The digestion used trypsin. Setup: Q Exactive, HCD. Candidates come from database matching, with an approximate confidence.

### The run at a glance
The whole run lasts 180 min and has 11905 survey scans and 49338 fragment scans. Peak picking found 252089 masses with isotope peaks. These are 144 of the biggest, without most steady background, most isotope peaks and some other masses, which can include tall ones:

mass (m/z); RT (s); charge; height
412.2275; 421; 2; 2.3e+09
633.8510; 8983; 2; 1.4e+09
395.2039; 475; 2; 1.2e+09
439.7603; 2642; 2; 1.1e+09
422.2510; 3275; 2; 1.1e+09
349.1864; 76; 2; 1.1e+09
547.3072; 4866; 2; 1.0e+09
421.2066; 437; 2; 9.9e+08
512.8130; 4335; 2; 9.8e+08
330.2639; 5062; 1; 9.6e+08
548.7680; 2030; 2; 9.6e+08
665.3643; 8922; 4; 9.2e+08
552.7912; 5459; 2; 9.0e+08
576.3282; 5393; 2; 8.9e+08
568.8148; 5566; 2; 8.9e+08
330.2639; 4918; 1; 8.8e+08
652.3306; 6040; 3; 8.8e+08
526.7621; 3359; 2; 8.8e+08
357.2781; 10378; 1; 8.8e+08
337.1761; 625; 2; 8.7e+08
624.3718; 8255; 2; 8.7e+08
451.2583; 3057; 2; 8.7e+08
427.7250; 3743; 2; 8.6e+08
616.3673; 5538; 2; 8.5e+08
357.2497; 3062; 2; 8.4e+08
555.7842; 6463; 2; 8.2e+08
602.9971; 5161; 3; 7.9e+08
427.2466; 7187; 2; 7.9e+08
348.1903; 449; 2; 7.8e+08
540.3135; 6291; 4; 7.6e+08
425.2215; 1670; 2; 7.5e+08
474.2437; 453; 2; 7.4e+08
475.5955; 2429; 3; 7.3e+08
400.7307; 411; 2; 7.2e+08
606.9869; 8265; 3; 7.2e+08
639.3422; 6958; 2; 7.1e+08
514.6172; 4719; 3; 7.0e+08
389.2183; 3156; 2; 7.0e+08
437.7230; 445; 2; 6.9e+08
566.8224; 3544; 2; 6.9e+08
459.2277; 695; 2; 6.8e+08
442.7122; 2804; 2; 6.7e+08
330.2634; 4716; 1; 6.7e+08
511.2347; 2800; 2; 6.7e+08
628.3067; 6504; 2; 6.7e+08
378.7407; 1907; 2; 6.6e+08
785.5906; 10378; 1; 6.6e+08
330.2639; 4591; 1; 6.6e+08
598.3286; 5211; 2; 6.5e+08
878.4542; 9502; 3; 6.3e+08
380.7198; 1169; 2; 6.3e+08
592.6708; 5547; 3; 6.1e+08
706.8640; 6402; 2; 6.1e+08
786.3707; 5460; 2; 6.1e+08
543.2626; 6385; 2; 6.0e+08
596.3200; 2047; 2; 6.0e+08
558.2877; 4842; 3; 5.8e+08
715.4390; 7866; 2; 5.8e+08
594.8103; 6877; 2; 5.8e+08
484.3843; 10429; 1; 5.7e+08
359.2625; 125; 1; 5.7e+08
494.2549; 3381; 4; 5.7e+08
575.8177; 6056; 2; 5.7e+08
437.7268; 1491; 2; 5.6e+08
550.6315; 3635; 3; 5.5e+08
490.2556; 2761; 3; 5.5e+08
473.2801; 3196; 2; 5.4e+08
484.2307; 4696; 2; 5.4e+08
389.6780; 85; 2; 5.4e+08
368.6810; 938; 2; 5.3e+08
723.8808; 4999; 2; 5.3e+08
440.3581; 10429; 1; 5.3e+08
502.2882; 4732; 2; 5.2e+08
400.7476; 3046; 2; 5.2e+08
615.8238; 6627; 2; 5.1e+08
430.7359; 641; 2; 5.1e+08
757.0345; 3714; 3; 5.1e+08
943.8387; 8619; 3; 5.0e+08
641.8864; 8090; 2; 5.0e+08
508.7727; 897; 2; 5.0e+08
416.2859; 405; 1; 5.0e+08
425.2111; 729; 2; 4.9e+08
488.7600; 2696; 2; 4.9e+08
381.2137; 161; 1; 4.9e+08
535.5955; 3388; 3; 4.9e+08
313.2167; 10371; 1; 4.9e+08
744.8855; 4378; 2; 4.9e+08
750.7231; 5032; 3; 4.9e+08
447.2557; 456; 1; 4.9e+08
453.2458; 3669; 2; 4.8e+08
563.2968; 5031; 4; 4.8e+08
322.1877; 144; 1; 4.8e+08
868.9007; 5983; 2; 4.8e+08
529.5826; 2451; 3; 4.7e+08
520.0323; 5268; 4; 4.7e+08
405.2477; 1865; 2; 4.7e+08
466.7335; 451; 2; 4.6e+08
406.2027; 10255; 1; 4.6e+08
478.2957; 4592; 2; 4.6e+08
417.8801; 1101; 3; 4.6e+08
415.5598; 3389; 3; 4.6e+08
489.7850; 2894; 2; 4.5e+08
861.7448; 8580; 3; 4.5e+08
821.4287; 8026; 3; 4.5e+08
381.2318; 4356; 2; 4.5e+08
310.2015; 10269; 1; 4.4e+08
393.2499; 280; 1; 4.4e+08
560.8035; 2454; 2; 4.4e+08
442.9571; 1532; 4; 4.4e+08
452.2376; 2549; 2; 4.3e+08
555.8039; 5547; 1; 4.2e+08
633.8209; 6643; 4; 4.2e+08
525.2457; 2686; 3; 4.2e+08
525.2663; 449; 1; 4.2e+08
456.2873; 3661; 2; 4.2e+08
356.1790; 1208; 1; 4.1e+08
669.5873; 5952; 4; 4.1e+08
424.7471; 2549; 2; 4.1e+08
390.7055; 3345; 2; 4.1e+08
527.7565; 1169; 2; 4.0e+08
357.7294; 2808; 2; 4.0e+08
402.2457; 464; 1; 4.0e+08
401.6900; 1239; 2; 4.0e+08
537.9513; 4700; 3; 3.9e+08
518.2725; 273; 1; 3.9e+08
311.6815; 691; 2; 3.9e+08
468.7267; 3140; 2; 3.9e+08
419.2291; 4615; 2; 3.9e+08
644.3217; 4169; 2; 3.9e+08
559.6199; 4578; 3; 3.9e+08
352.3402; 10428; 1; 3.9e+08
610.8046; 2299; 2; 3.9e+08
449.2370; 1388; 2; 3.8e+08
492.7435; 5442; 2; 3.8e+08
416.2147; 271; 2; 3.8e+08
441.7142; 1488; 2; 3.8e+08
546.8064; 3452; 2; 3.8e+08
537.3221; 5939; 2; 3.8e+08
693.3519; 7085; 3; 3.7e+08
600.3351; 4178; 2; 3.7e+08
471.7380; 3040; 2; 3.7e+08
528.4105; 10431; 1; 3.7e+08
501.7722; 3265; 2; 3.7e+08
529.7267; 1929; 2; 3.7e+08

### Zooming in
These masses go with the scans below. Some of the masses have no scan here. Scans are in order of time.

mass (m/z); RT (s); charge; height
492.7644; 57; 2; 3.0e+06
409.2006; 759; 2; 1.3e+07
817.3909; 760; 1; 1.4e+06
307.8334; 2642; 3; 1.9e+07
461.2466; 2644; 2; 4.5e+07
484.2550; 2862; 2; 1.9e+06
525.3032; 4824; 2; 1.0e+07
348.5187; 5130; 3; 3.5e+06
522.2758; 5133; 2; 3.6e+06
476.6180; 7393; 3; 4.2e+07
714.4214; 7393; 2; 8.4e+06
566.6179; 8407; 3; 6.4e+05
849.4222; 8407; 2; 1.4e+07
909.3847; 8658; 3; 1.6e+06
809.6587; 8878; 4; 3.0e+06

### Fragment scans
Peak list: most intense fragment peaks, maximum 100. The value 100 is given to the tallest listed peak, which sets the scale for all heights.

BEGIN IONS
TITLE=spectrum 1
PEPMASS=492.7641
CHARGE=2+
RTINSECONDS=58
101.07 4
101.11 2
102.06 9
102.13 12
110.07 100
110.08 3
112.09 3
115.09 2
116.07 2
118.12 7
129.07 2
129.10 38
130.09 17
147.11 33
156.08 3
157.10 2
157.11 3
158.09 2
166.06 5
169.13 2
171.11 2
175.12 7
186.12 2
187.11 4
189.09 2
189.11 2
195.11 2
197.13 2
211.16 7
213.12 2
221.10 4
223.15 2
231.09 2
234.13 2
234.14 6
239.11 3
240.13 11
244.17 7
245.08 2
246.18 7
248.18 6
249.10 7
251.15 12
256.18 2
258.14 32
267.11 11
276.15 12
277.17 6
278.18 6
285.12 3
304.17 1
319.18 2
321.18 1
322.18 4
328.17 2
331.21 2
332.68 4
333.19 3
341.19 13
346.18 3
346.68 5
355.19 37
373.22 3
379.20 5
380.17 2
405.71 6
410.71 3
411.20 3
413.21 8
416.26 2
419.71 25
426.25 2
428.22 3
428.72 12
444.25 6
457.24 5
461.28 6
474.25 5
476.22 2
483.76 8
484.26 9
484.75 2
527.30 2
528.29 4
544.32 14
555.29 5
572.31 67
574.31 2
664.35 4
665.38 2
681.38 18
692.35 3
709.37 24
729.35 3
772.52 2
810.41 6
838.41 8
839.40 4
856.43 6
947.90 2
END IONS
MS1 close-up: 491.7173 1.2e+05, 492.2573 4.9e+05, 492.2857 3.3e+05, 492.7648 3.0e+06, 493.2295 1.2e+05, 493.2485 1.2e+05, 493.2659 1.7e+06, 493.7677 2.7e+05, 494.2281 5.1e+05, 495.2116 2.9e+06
Potential peptides:
- RVSTQHEK, probability 0.95
Assignments:
y1	147.11
y2	276.15
y3	413.21
y6	729.35
b2	256.18
b4	444.25
b5	572.31
b6	709.37
b6 2+	355.19
b7	838.41
b7 2+	419.71
y1-H2O	129.10
y1-NH3	130.09
y2-H2O	258.14
y7-H2O	810.41
b4-H2O	426.25
b5-NH3	555.29
b6-H2O 2+	346.18
b6-NH3 2+	346.68
b7-H2O 2+	410.71
b7-NH3 2+	411.20
a4	416.26
a5	544.32
a6	681.38
p-H2O 2+	483.76
internal VS	187.11
internal ST	189.09
internal HE-CO	239.11
internal HE-H2O	249.10
internal HE	267.11
imm(Q)	101.07
imm(K)	101.11
imm(E)	102.06
imm(H)	110.07
imm(R-NH3)	112.09

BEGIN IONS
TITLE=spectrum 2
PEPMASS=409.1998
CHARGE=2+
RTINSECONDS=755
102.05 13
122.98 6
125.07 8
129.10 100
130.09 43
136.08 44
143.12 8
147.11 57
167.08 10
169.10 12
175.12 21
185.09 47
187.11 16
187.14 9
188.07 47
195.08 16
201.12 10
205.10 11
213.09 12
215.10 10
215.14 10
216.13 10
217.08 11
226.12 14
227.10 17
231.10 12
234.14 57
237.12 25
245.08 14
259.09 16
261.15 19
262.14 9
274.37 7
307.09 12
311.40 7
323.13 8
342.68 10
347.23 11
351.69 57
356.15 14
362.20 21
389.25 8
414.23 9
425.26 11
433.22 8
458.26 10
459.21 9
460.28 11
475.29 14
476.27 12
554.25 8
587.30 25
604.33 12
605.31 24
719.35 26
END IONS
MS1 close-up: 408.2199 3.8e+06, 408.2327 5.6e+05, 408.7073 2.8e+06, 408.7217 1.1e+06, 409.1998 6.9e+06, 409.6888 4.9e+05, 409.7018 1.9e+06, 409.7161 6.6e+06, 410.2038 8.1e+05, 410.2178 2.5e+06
Potential peptides:
- DPEELSK, probability 0.95
Assignments:
y1	147.11
y2	234.14
y3	347.23
y4	476.27
y5	605.31
y6 2+	351.69
b2	213.09
y1-H2O	129.10
y1-NH3	130.09
y2-H2O	216.13
y4-H2O	458.26
y5-H2O	587.30
y6-H2O 2+	342.68
b2-H2O	195.08
a2	185.09
internal PEE	356.15
internal EELS	459.21
imm(E)	102.05
Further peaks fit a co-eluting peptide: VDELTNK, charge 2, m/z 409.72; its peaks: b2 215.10, y2 261.15, y3 362.20, y4 475.29, y5 604.33, y6 719.35

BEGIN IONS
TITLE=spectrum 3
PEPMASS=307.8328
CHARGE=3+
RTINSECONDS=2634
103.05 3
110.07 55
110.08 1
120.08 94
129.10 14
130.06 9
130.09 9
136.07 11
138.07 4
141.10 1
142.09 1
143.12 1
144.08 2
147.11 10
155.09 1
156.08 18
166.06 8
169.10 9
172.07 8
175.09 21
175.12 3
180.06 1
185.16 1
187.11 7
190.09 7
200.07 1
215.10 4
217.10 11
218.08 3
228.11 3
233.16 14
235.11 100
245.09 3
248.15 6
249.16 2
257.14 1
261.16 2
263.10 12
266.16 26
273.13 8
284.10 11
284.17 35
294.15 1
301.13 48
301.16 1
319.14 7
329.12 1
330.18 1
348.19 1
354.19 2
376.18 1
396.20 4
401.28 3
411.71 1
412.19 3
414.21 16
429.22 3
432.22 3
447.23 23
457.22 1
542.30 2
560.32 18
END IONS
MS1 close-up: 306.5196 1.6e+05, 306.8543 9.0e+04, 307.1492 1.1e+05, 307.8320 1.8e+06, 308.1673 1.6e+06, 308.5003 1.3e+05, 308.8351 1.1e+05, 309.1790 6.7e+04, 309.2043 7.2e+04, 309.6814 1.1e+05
Potential peptides:
- VDFIYHK, probability 0.99
Assignments:
y1	147.11
y2	284.17
y3	447.23
y4	560.32
y5 2+	354.19
y6 2+	411.71
b2	215.10
y1-H2O	129.10
y1-NH3	130.09
y2-H2O	266.16
y3-H2O	429.22
y4-H2O	542.30
a2	187.11
internal DFI	376.18
internal IYH	414.21
imm(H)	110.07
imm(F)	120.08
imm(Y)	136.07

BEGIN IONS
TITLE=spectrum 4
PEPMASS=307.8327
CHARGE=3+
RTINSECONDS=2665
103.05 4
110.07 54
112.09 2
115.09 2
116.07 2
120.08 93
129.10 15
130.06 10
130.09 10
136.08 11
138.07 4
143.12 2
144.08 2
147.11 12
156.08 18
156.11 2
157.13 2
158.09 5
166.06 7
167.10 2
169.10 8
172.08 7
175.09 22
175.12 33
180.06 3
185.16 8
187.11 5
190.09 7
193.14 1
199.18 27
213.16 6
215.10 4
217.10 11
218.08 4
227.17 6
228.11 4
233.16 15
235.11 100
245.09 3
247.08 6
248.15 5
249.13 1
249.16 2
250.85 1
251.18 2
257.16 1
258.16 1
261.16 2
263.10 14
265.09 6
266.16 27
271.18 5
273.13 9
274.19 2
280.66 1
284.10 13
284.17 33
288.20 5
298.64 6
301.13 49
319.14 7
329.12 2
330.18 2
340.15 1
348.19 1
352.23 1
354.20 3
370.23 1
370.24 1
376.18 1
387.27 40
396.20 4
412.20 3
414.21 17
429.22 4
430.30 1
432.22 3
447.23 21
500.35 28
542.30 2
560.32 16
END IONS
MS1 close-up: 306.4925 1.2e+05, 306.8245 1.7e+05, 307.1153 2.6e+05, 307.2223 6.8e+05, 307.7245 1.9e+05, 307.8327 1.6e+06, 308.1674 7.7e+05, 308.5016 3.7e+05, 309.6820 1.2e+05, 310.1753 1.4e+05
Same precursor as scan 3. Shared peaks include scan 3's b2, y1, y2, y3, y4 and y5 2+.
Potential peptides:
- VDFIYHK, probability 0.99
Assignments:
y1	147.11
y2	284.17
y3	447.23
y4	560.32
y4 2+	280.66
y5 2+	354.20
b2	215.10
y1-H2O	129.10
y1-NH3	130.09
y2-H2O	266.16
y3-H2O	429.22
y4-H2O	542.30
a2	187.11
internal DFI	376.18
internal IYH	414.21
imm(H)	110.07
imm(F)	120.08
imm(Y)	136.08

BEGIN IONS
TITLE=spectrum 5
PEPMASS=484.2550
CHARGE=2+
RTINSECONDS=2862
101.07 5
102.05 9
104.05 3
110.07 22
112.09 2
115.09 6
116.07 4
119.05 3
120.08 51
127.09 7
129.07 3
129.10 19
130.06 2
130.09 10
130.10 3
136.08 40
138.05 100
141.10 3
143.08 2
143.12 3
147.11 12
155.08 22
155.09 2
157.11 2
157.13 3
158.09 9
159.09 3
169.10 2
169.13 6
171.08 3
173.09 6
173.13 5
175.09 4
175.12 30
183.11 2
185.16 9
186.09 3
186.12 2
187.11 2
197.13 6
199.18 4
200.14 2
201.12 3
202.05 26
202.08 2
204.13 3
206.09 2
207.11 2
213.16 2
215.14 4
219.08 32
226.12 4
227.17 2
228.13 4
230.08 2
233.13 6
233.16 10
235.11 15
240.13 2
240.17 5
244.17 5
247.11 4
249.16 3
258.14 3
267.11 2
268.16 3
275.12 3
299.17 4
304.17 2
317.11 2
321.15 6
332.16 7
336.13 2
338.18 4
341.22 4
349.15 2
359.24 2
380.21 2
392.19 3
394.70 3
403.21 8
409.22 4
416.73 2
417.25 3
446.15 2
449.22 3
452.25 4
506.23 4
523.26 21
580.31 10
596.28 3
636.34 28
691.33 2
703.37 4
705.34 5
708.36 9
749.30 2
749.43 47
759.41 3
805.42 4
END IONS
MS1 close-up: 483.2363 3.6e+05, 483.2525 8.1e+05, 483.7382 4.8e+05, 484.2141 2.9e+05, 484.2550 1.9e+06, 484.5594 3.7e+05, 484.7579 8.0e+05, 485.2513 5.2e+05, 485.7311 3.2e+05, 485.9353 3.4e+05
Potential peptides:
- AM(ox)LLNAYR, probability 0.99
Assignments:
y1	175.12
y2	338.18
y3	409.22
y4	523.26
y5	636.34
y6	749.43
b2	219.08
b3	332.16
y1-H2O	157.11
y1-NH3	158.09
y2-NH3	321.15
y3-NH3	392.19
y4-NH3	506.23
b2-CH4SO	155.08
b3-CH4SO	268.16
a3	304.17
p-CH4SO 2+	452.25
internal LNA	299.17
internal LLN	341.22
internal NAY	349.15
imm(M)	104.05
imm(R-NH3)	112.09
imm(Y)	136.08

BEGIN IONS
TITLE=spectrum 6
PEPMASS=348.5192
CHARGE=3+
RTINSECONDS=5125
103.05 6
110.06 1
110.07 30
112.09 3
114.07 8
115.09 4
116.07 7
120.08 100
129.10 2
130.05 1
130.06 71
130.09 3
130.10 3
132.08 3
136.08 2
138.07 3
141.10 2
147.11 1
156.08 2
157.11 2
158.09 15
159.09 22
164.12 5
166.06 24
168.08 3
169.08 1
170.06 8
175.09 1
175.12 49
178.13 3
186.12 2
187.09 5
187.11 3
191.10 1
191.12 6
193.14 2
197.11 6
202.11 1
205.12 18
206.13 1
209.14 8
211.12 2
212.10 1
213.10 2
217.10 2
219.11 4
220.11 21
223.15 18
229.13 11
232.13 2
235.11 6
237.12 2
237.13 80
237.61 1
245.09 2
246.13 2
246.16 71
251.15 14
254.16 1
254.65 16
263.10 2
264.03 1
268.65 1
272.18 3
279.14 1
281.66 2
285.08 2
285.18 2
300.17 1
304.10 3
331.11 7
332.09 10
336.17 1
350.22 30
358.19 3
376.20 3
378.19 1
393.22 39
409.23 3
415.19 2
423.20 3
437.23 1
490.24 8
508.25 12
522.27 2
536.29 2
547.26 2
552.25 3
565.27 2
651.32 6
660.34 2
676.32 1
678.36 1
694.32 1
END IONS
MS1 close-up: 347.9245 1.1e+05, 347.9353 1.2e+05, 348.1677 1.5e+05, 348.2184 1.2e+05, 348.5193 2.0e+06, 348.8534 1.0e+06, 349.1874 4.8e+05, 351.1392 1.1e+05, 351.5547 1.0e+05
Potential peptides:
- VHIWDFAR, probability 0.99
Assignments:
y1	175.12
y2	246.16
y3	393.22
y3 2+	197.11
y4	508.25
y5	694.32
b2	237.13
b3	350.22
b4	536.29
b4 2+	268.65
b5	651.32
y1-H2O	157.11
y1-NH3	158.09
y2-NH3	229.13
y3-NH3	376.20
y4-H2O	490.24
y5-H2O	676.32
a2	209.14
internal FA-CO	191.12
internal FA	219.11
internal HI-CO	223.15
internal DF-CO	235.11
internal HI	251.15
internal DF	263.10
internal IW-CO	272.18
internal IW	300.17
internal IWD	415.19
internal HIW	437.23
internal HIWD	552.25
imm(H)	110.07
imm(R-NH3)	112.09
imm(F)	120.08
imm(W)	159.09

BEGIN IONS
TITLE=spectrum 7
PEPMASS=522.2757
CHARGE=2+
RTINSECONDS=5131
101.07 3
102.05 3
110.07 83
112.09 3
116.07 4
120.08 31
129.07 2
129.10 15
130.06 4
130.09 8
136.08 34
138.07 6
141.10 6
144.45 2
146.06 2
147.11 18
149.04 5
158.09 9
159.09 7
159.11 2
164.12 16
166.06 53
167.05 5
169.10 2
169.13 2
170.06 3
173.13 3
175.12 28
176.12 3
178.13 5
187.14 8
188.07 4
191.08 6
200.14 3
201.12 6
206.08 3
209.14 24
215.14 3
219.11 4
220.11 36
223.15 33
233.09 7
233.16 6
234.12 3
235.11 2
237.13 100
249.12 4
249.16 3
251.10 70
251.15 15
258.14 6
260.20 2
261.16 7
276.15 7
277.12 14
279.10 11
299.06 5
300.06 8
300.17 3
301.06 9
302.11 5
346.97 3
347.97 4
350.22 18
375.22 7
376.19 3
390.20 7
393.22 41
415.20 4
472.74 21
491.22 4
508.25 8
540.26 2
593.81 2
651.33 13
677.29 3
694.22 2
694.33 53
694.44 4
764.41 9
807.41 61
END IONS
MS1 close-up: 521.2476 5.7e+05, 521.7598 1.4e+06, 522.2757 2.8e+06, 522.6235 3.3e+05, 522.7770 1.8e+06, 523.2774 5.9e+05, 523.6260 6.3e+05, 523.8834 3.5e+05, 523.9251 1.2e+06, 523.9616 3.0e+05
The same neutral mass as scan 6, in a different charge state and at about the same time. The peaks in common include that scan's b2, b3, y1, y3, y4 and y5.
Potential peptides:
- VHIWDFAR, probability 0.99
Assignments:
y1	175.12
y3	393.22
y4	508.25
y5	694.33
y6	807.41
y7 2+	472.74
b2	237.13
b3	350.22
y1-NH3	158.09
y4-NH3	491.22
a2	209.14
internal FA	219.11
internal HI-CO	223.15
internal HI	251.15
internal IW	300.17
internal WD	302.11
internal IWD	415.20
imm(H)	110.07
imm(R-NH3)	112.09
imm(F)	120.08
imm(W)	159.09

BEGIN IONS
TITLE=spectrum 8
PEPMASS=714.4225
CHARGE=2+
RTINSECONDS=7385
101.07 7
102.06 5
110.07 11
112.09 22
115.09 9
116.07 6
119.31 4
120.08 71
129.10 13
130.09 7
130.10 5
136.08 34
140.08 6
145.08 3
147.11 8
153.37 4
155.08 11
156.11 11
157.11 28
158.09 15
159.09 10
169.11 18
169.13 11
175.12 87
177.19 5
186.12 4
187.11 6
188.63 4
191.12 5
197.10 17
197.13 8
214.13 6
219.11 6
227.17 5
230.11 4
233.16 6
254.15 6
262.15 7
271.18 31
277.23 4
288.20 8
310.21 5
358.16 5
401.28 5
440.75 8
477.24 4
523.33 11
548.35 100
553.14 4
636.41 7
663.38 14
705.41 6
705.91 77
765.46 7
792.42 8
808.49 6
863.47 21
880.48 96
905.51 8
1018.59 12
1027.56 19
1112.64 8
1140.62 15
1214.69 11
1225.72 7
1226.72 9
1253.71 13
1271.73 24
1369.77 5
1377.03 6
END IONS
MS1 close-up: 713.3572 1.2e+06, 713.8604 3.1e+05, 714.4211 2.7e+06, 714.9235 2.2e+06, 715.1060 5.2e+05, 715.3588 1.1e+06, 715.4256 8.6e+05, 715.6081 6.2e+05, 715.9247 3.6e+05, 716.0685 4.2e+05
Potential peptides:
- RGPVLLEDFILR, probability 0.99
Assignments:
y1	175.12
y2	288.20
y3	401.28
y4	548.35
y5	663.38
y6	792.42
y7	905.51
y8	1018.59
y10	1214.69
y11	1271.73
b2	214.13
b5	523.33
b6	636.41
b7	765.46
b8	880.48
b8 2+	440.75
b9	1027.56
b10	1140.62
b11	1253.71
y1-H2O	157.11
y1-NH3	158.09
y2-NH3	271.18
b2-NH3	197.10
b8-NH3	863.47
a10	1112.64
a11	1225.72
p-H2O 2+	705.41
p-NH3 2+	705.91
internal GP	155.08
internal PV-CO	169.13
internal PV	197.13
internal LL	227.17
internal GPV	254.15
internal PVL	310.21
internal LED	358.16
imm(E)	102.06
imm(R-NH3)	112.09
imm(F)	120.08
a11 13C	1226.72

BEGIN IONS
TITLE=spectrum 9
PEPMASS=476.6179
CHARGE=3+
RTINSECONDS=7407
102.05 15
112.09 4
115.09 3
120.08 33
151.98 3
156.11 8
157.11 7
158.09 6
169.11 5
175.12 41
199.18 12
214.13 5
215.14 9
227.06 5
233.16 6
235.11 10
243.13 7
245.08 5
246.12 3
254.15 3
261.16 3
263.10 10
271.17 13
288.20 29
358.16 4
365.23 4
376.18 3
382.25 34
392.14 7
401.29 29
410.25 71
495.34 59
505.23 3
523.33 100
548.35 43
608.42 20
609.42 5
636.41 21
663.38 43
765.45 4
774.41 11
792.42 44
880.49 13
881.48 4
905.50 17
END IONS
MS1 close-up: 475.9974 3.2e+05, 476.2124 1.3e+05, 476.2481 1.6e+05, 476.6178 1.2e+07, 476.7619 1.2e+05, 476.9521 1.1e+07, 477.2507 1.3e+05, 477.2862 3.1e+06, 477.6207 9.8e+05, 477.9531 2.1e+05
The same neutral mass as scan 8, at another charge and at about the same time. Shared peaks include that scan's b8, y1, y2, y3, y4, y5, y6 and y7.
Potential peptides:
- RGPVLLEDFILR, probability 0.99
Assignments:
y1	175.12
y2	288.20
y3	401.29
y4	548.35
y5	663.38
y6	792.42
y7	905.50
b2	214.13
b4	410.25
b5	523.33
b6	636.41
b8	880.49
y1-H2O	157.11
y1-NH3	158.09
y2-NH3	271.17
y6-H2O	774.41
a4	382.25
a5	495.34
a6	608.42
internal LE-CO	215.14
internal ED-H2O	227.06
internal FI-CO	233.16
internal DF-CO	235.11
internal LE	243.13
internal ED	245.08
internal GPV	254.15
internal FI	261.16
internal DF	263.10
internal LED	358.16
internal DFI	376.18
internal EDF	392.14
internal LEDF	505.23
imm(E)	102.05
imm(R-NH3)	112.09
imm(F)	120.08

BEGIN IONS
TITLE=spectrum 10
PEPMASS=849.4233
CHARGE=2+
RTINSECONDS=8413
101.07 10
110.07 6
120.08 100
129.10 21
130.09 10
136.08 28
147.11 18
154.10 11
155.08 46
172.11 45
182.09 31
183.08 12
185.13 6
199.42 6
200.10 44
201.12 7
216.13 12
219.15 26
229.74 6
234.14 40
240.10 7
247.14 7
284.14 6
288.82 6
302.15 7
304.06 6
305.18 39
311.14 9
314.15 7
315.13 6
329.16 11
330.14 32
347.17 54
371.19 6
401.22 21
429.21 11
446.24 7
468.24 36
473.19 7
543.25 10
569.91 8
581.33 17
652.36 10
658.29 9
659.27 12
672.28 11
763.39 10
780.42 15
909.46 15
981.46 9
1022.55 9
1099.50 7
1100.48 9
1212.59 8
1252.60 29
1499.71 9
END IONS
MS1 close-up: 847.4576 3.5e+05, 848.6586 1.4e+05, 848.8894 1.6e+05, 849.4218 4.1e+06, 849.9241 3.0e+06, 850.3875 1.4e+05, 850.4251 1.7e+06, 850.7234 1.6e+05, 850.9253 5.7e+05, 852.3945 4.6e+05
Potential peptides:
- QAFVDDLEQALYASK, probability 0.99
Assignments:
y1	147.11
y2	234.14
y3	305.18
y4	468.24
y5	581.33
y6	652.36
y7	780.42
y8	909.46
y9	1022.55
y11	1252.60
b2	200.10
b3	347.17
b4	446.24
y1-H2O	129.10
y1-NH3	130.09
y2-H2O	216.13
y7-NH3	763.39
b2-H2O	182.09
b2-NH3	183.08
b3-H2O	329.16
b3-NH3	330.14
b4-NH3	429.21
b5-H2O	543.25
b6-H2O	658.29
b6-NH3	659.27
b10-H2O	1099.50
b10-NH3	1100.48
b11-H2O	1212.59
a1	101.07
a2	172.11
internal AL	185.13
internal FV-CO	219.15
internal FV	247.14
internal LEQ	371.19
internal DDLE	473.19
imm(F)	120.08
imm(Y)	136.08

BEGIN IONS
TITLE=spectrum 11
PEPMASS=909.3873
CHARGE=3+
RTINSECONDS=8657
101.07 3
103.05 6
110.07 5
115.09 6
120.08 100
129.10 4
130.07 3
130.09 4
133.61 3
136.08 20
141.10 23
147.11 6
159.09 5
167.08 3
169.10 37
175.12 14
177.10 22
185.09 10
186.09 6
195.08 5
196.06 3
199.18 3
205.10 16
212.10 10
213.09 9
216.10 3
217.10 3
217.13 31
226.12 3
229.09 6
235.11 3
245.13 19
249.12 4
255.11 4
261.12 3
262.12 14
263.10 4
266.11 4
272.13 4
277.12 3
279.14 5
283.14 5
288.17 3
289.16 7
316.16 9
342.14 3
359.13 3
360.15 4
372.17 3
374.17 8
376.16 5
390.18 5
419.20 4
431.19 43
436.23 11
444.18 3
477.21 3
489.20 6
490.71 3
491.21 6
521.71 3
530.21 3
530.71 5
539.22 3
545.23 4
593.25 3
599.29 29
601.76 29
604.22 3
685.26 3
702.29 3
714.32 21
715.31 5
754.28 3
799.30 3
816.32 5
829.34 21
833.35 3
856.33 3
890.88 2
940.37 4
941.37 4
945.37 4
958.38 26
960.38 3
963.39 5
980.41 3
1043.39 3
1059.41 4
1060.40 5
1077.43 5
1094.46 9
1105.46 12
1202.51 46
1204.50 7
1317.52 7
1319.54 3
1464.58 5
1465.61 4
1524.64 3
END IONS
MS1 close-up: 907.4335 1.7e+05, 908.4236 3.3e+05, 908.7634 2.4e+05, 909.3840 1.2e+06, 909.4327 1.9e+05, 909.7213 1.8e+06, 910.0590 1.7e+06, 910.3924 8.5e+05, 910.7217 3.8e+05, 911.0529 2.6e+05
Potential peptides:
- GFGQTNNNFNPAFDPFEDDYFNR, probability 0.99
Assignments:
y1	175.12
y2	289.16
y3	436.23
y4	599.29
y5	714.32
y6	829.34
y7	958.38
y8	1105.46
y9	1202.51
y9 2+	601.76
b2	205.10
b3	262.12
b4	390.18
b8	833.35
b9	980.41
b10	1094.46
b14	1524.64
y2-NH3	272.13
y3-NH3	419.20
y9-NH3 2+	593.25
b4-H2O	372.17
b7-NH3	702.29
b8-NH3	816.32
b9-NH3	963.39
b10-NH3	1077.43
a2	177.10
internal PA-CO	141.10
internal PA	169.10
internal DP-CO	185.09
internal GQ	186.09
internal NP	212.10
internal DP	213.09
internal TN	216.10
internal PF-CO	217.13
internal NN	229.09
internal FD-CO	235.11
internal PF	245.13
internal FE-CO	249.12
internal FD	263.10
internal FE	277.12
internal NPA	283.14
internal PAF	316.16
internal FDP	360.15
internal PFE	374.17
internal NNF	376.16
internal PAFD	431.19
internal TNNN	444.18
internal DPFE	489.20
internal PFEDD	604.22
imm(Q)	101.07
imm(F)	120.08
imm(Y)	136.08

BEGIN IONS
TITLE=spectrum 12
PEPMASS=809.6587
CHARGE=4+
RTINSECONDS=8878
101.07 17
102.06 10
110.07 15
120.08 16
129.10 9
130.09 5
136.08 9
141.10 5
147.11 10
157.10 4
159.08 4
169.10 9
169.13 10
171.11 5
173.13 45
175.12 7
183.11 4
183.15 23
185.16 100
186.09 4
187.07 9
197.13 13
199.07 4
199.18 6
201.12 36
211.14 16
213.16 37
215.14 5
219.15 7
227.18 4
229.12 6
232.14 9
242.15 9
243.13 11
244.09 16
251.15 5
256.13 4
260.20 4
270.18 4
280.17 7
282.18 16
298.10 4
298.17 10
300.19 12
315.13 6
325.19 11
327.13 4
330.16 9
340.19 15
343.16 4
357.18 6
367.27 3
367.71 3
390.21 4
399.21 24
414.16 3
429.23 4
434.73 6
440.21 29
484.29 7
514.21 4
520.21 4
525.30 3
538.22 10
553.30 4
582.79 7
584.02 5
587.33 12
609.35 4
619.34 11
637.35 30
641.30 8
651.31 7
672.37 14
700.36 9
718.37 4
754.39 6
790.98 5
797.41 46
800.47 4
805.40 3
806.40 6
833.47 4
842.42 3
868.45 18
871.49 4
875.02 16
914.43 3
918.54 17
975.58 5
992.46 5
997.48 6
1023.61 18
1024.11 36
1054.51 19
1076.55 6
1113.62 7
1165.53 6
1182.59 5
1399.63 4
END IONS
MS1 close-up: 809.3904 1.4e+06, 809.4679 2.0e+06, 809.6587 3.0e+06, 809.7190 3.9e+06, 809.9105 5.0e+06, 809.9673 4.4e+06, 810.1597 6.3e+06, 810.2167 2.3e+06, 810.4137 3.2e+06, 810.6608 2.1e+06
Potential peptides:
- VISLESDQDSIGGHFLELLQGEAPSESHIK, probability 0.90
Assignments:
y1	147.11
y2	260.20
y4	484.29
y6	700.36
y7	797.41
y7 2+	399.21
y8	868.45
y8 2+	434.73
y9	997.48
y10	1054.51
y11	1182.59
b2	213.16
b3	300.19
b17 2+	914.43
y1-H2O	129.10
y1-NH3	130.09
y7-H2O 2+	390.21
y11-NH3	1165.53
y11-H2O 2+	582.79
b3-H2O	282.18
a2	185.16
p-NH3 4+	805.40
internal APS	256.13
internal QGE	315.13
internal SLE	330.16
internal PSESH	538.22
internal PSESHI	651.31
imm(Q)	101.07
imm(E)	102.06
imm(H)	110.07
imm(F)	120.08

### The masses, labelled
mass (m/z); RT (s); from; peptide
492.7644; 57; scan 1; RVSTQHEK
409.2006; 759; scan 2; DPEELSK
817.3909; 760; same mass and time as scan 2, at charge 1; DPEELSK
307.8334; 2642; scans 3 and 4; VDFIYHK
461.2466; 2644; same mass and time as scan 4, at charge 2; VDFIYHK
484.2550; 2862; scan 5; AM(ox)LLNAYR
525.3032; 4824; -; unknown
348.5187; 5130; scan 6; VHIWDFAR
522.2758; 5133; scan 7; VHIWDFAR
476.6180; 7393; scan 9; RGPVLLEDFILR
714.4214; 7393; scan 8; RGPVLLEDFILR
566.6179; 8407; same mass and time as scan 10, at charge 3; QAFVDDLEQALYASK
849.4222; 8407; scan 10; QAFVDDLEQALYASK
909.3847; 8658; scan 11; GFGQTNNNFNPAFDPFEDDYFNR
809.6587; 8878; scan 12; VISLESDQDSIGGHFLELLQGEAPSESHIK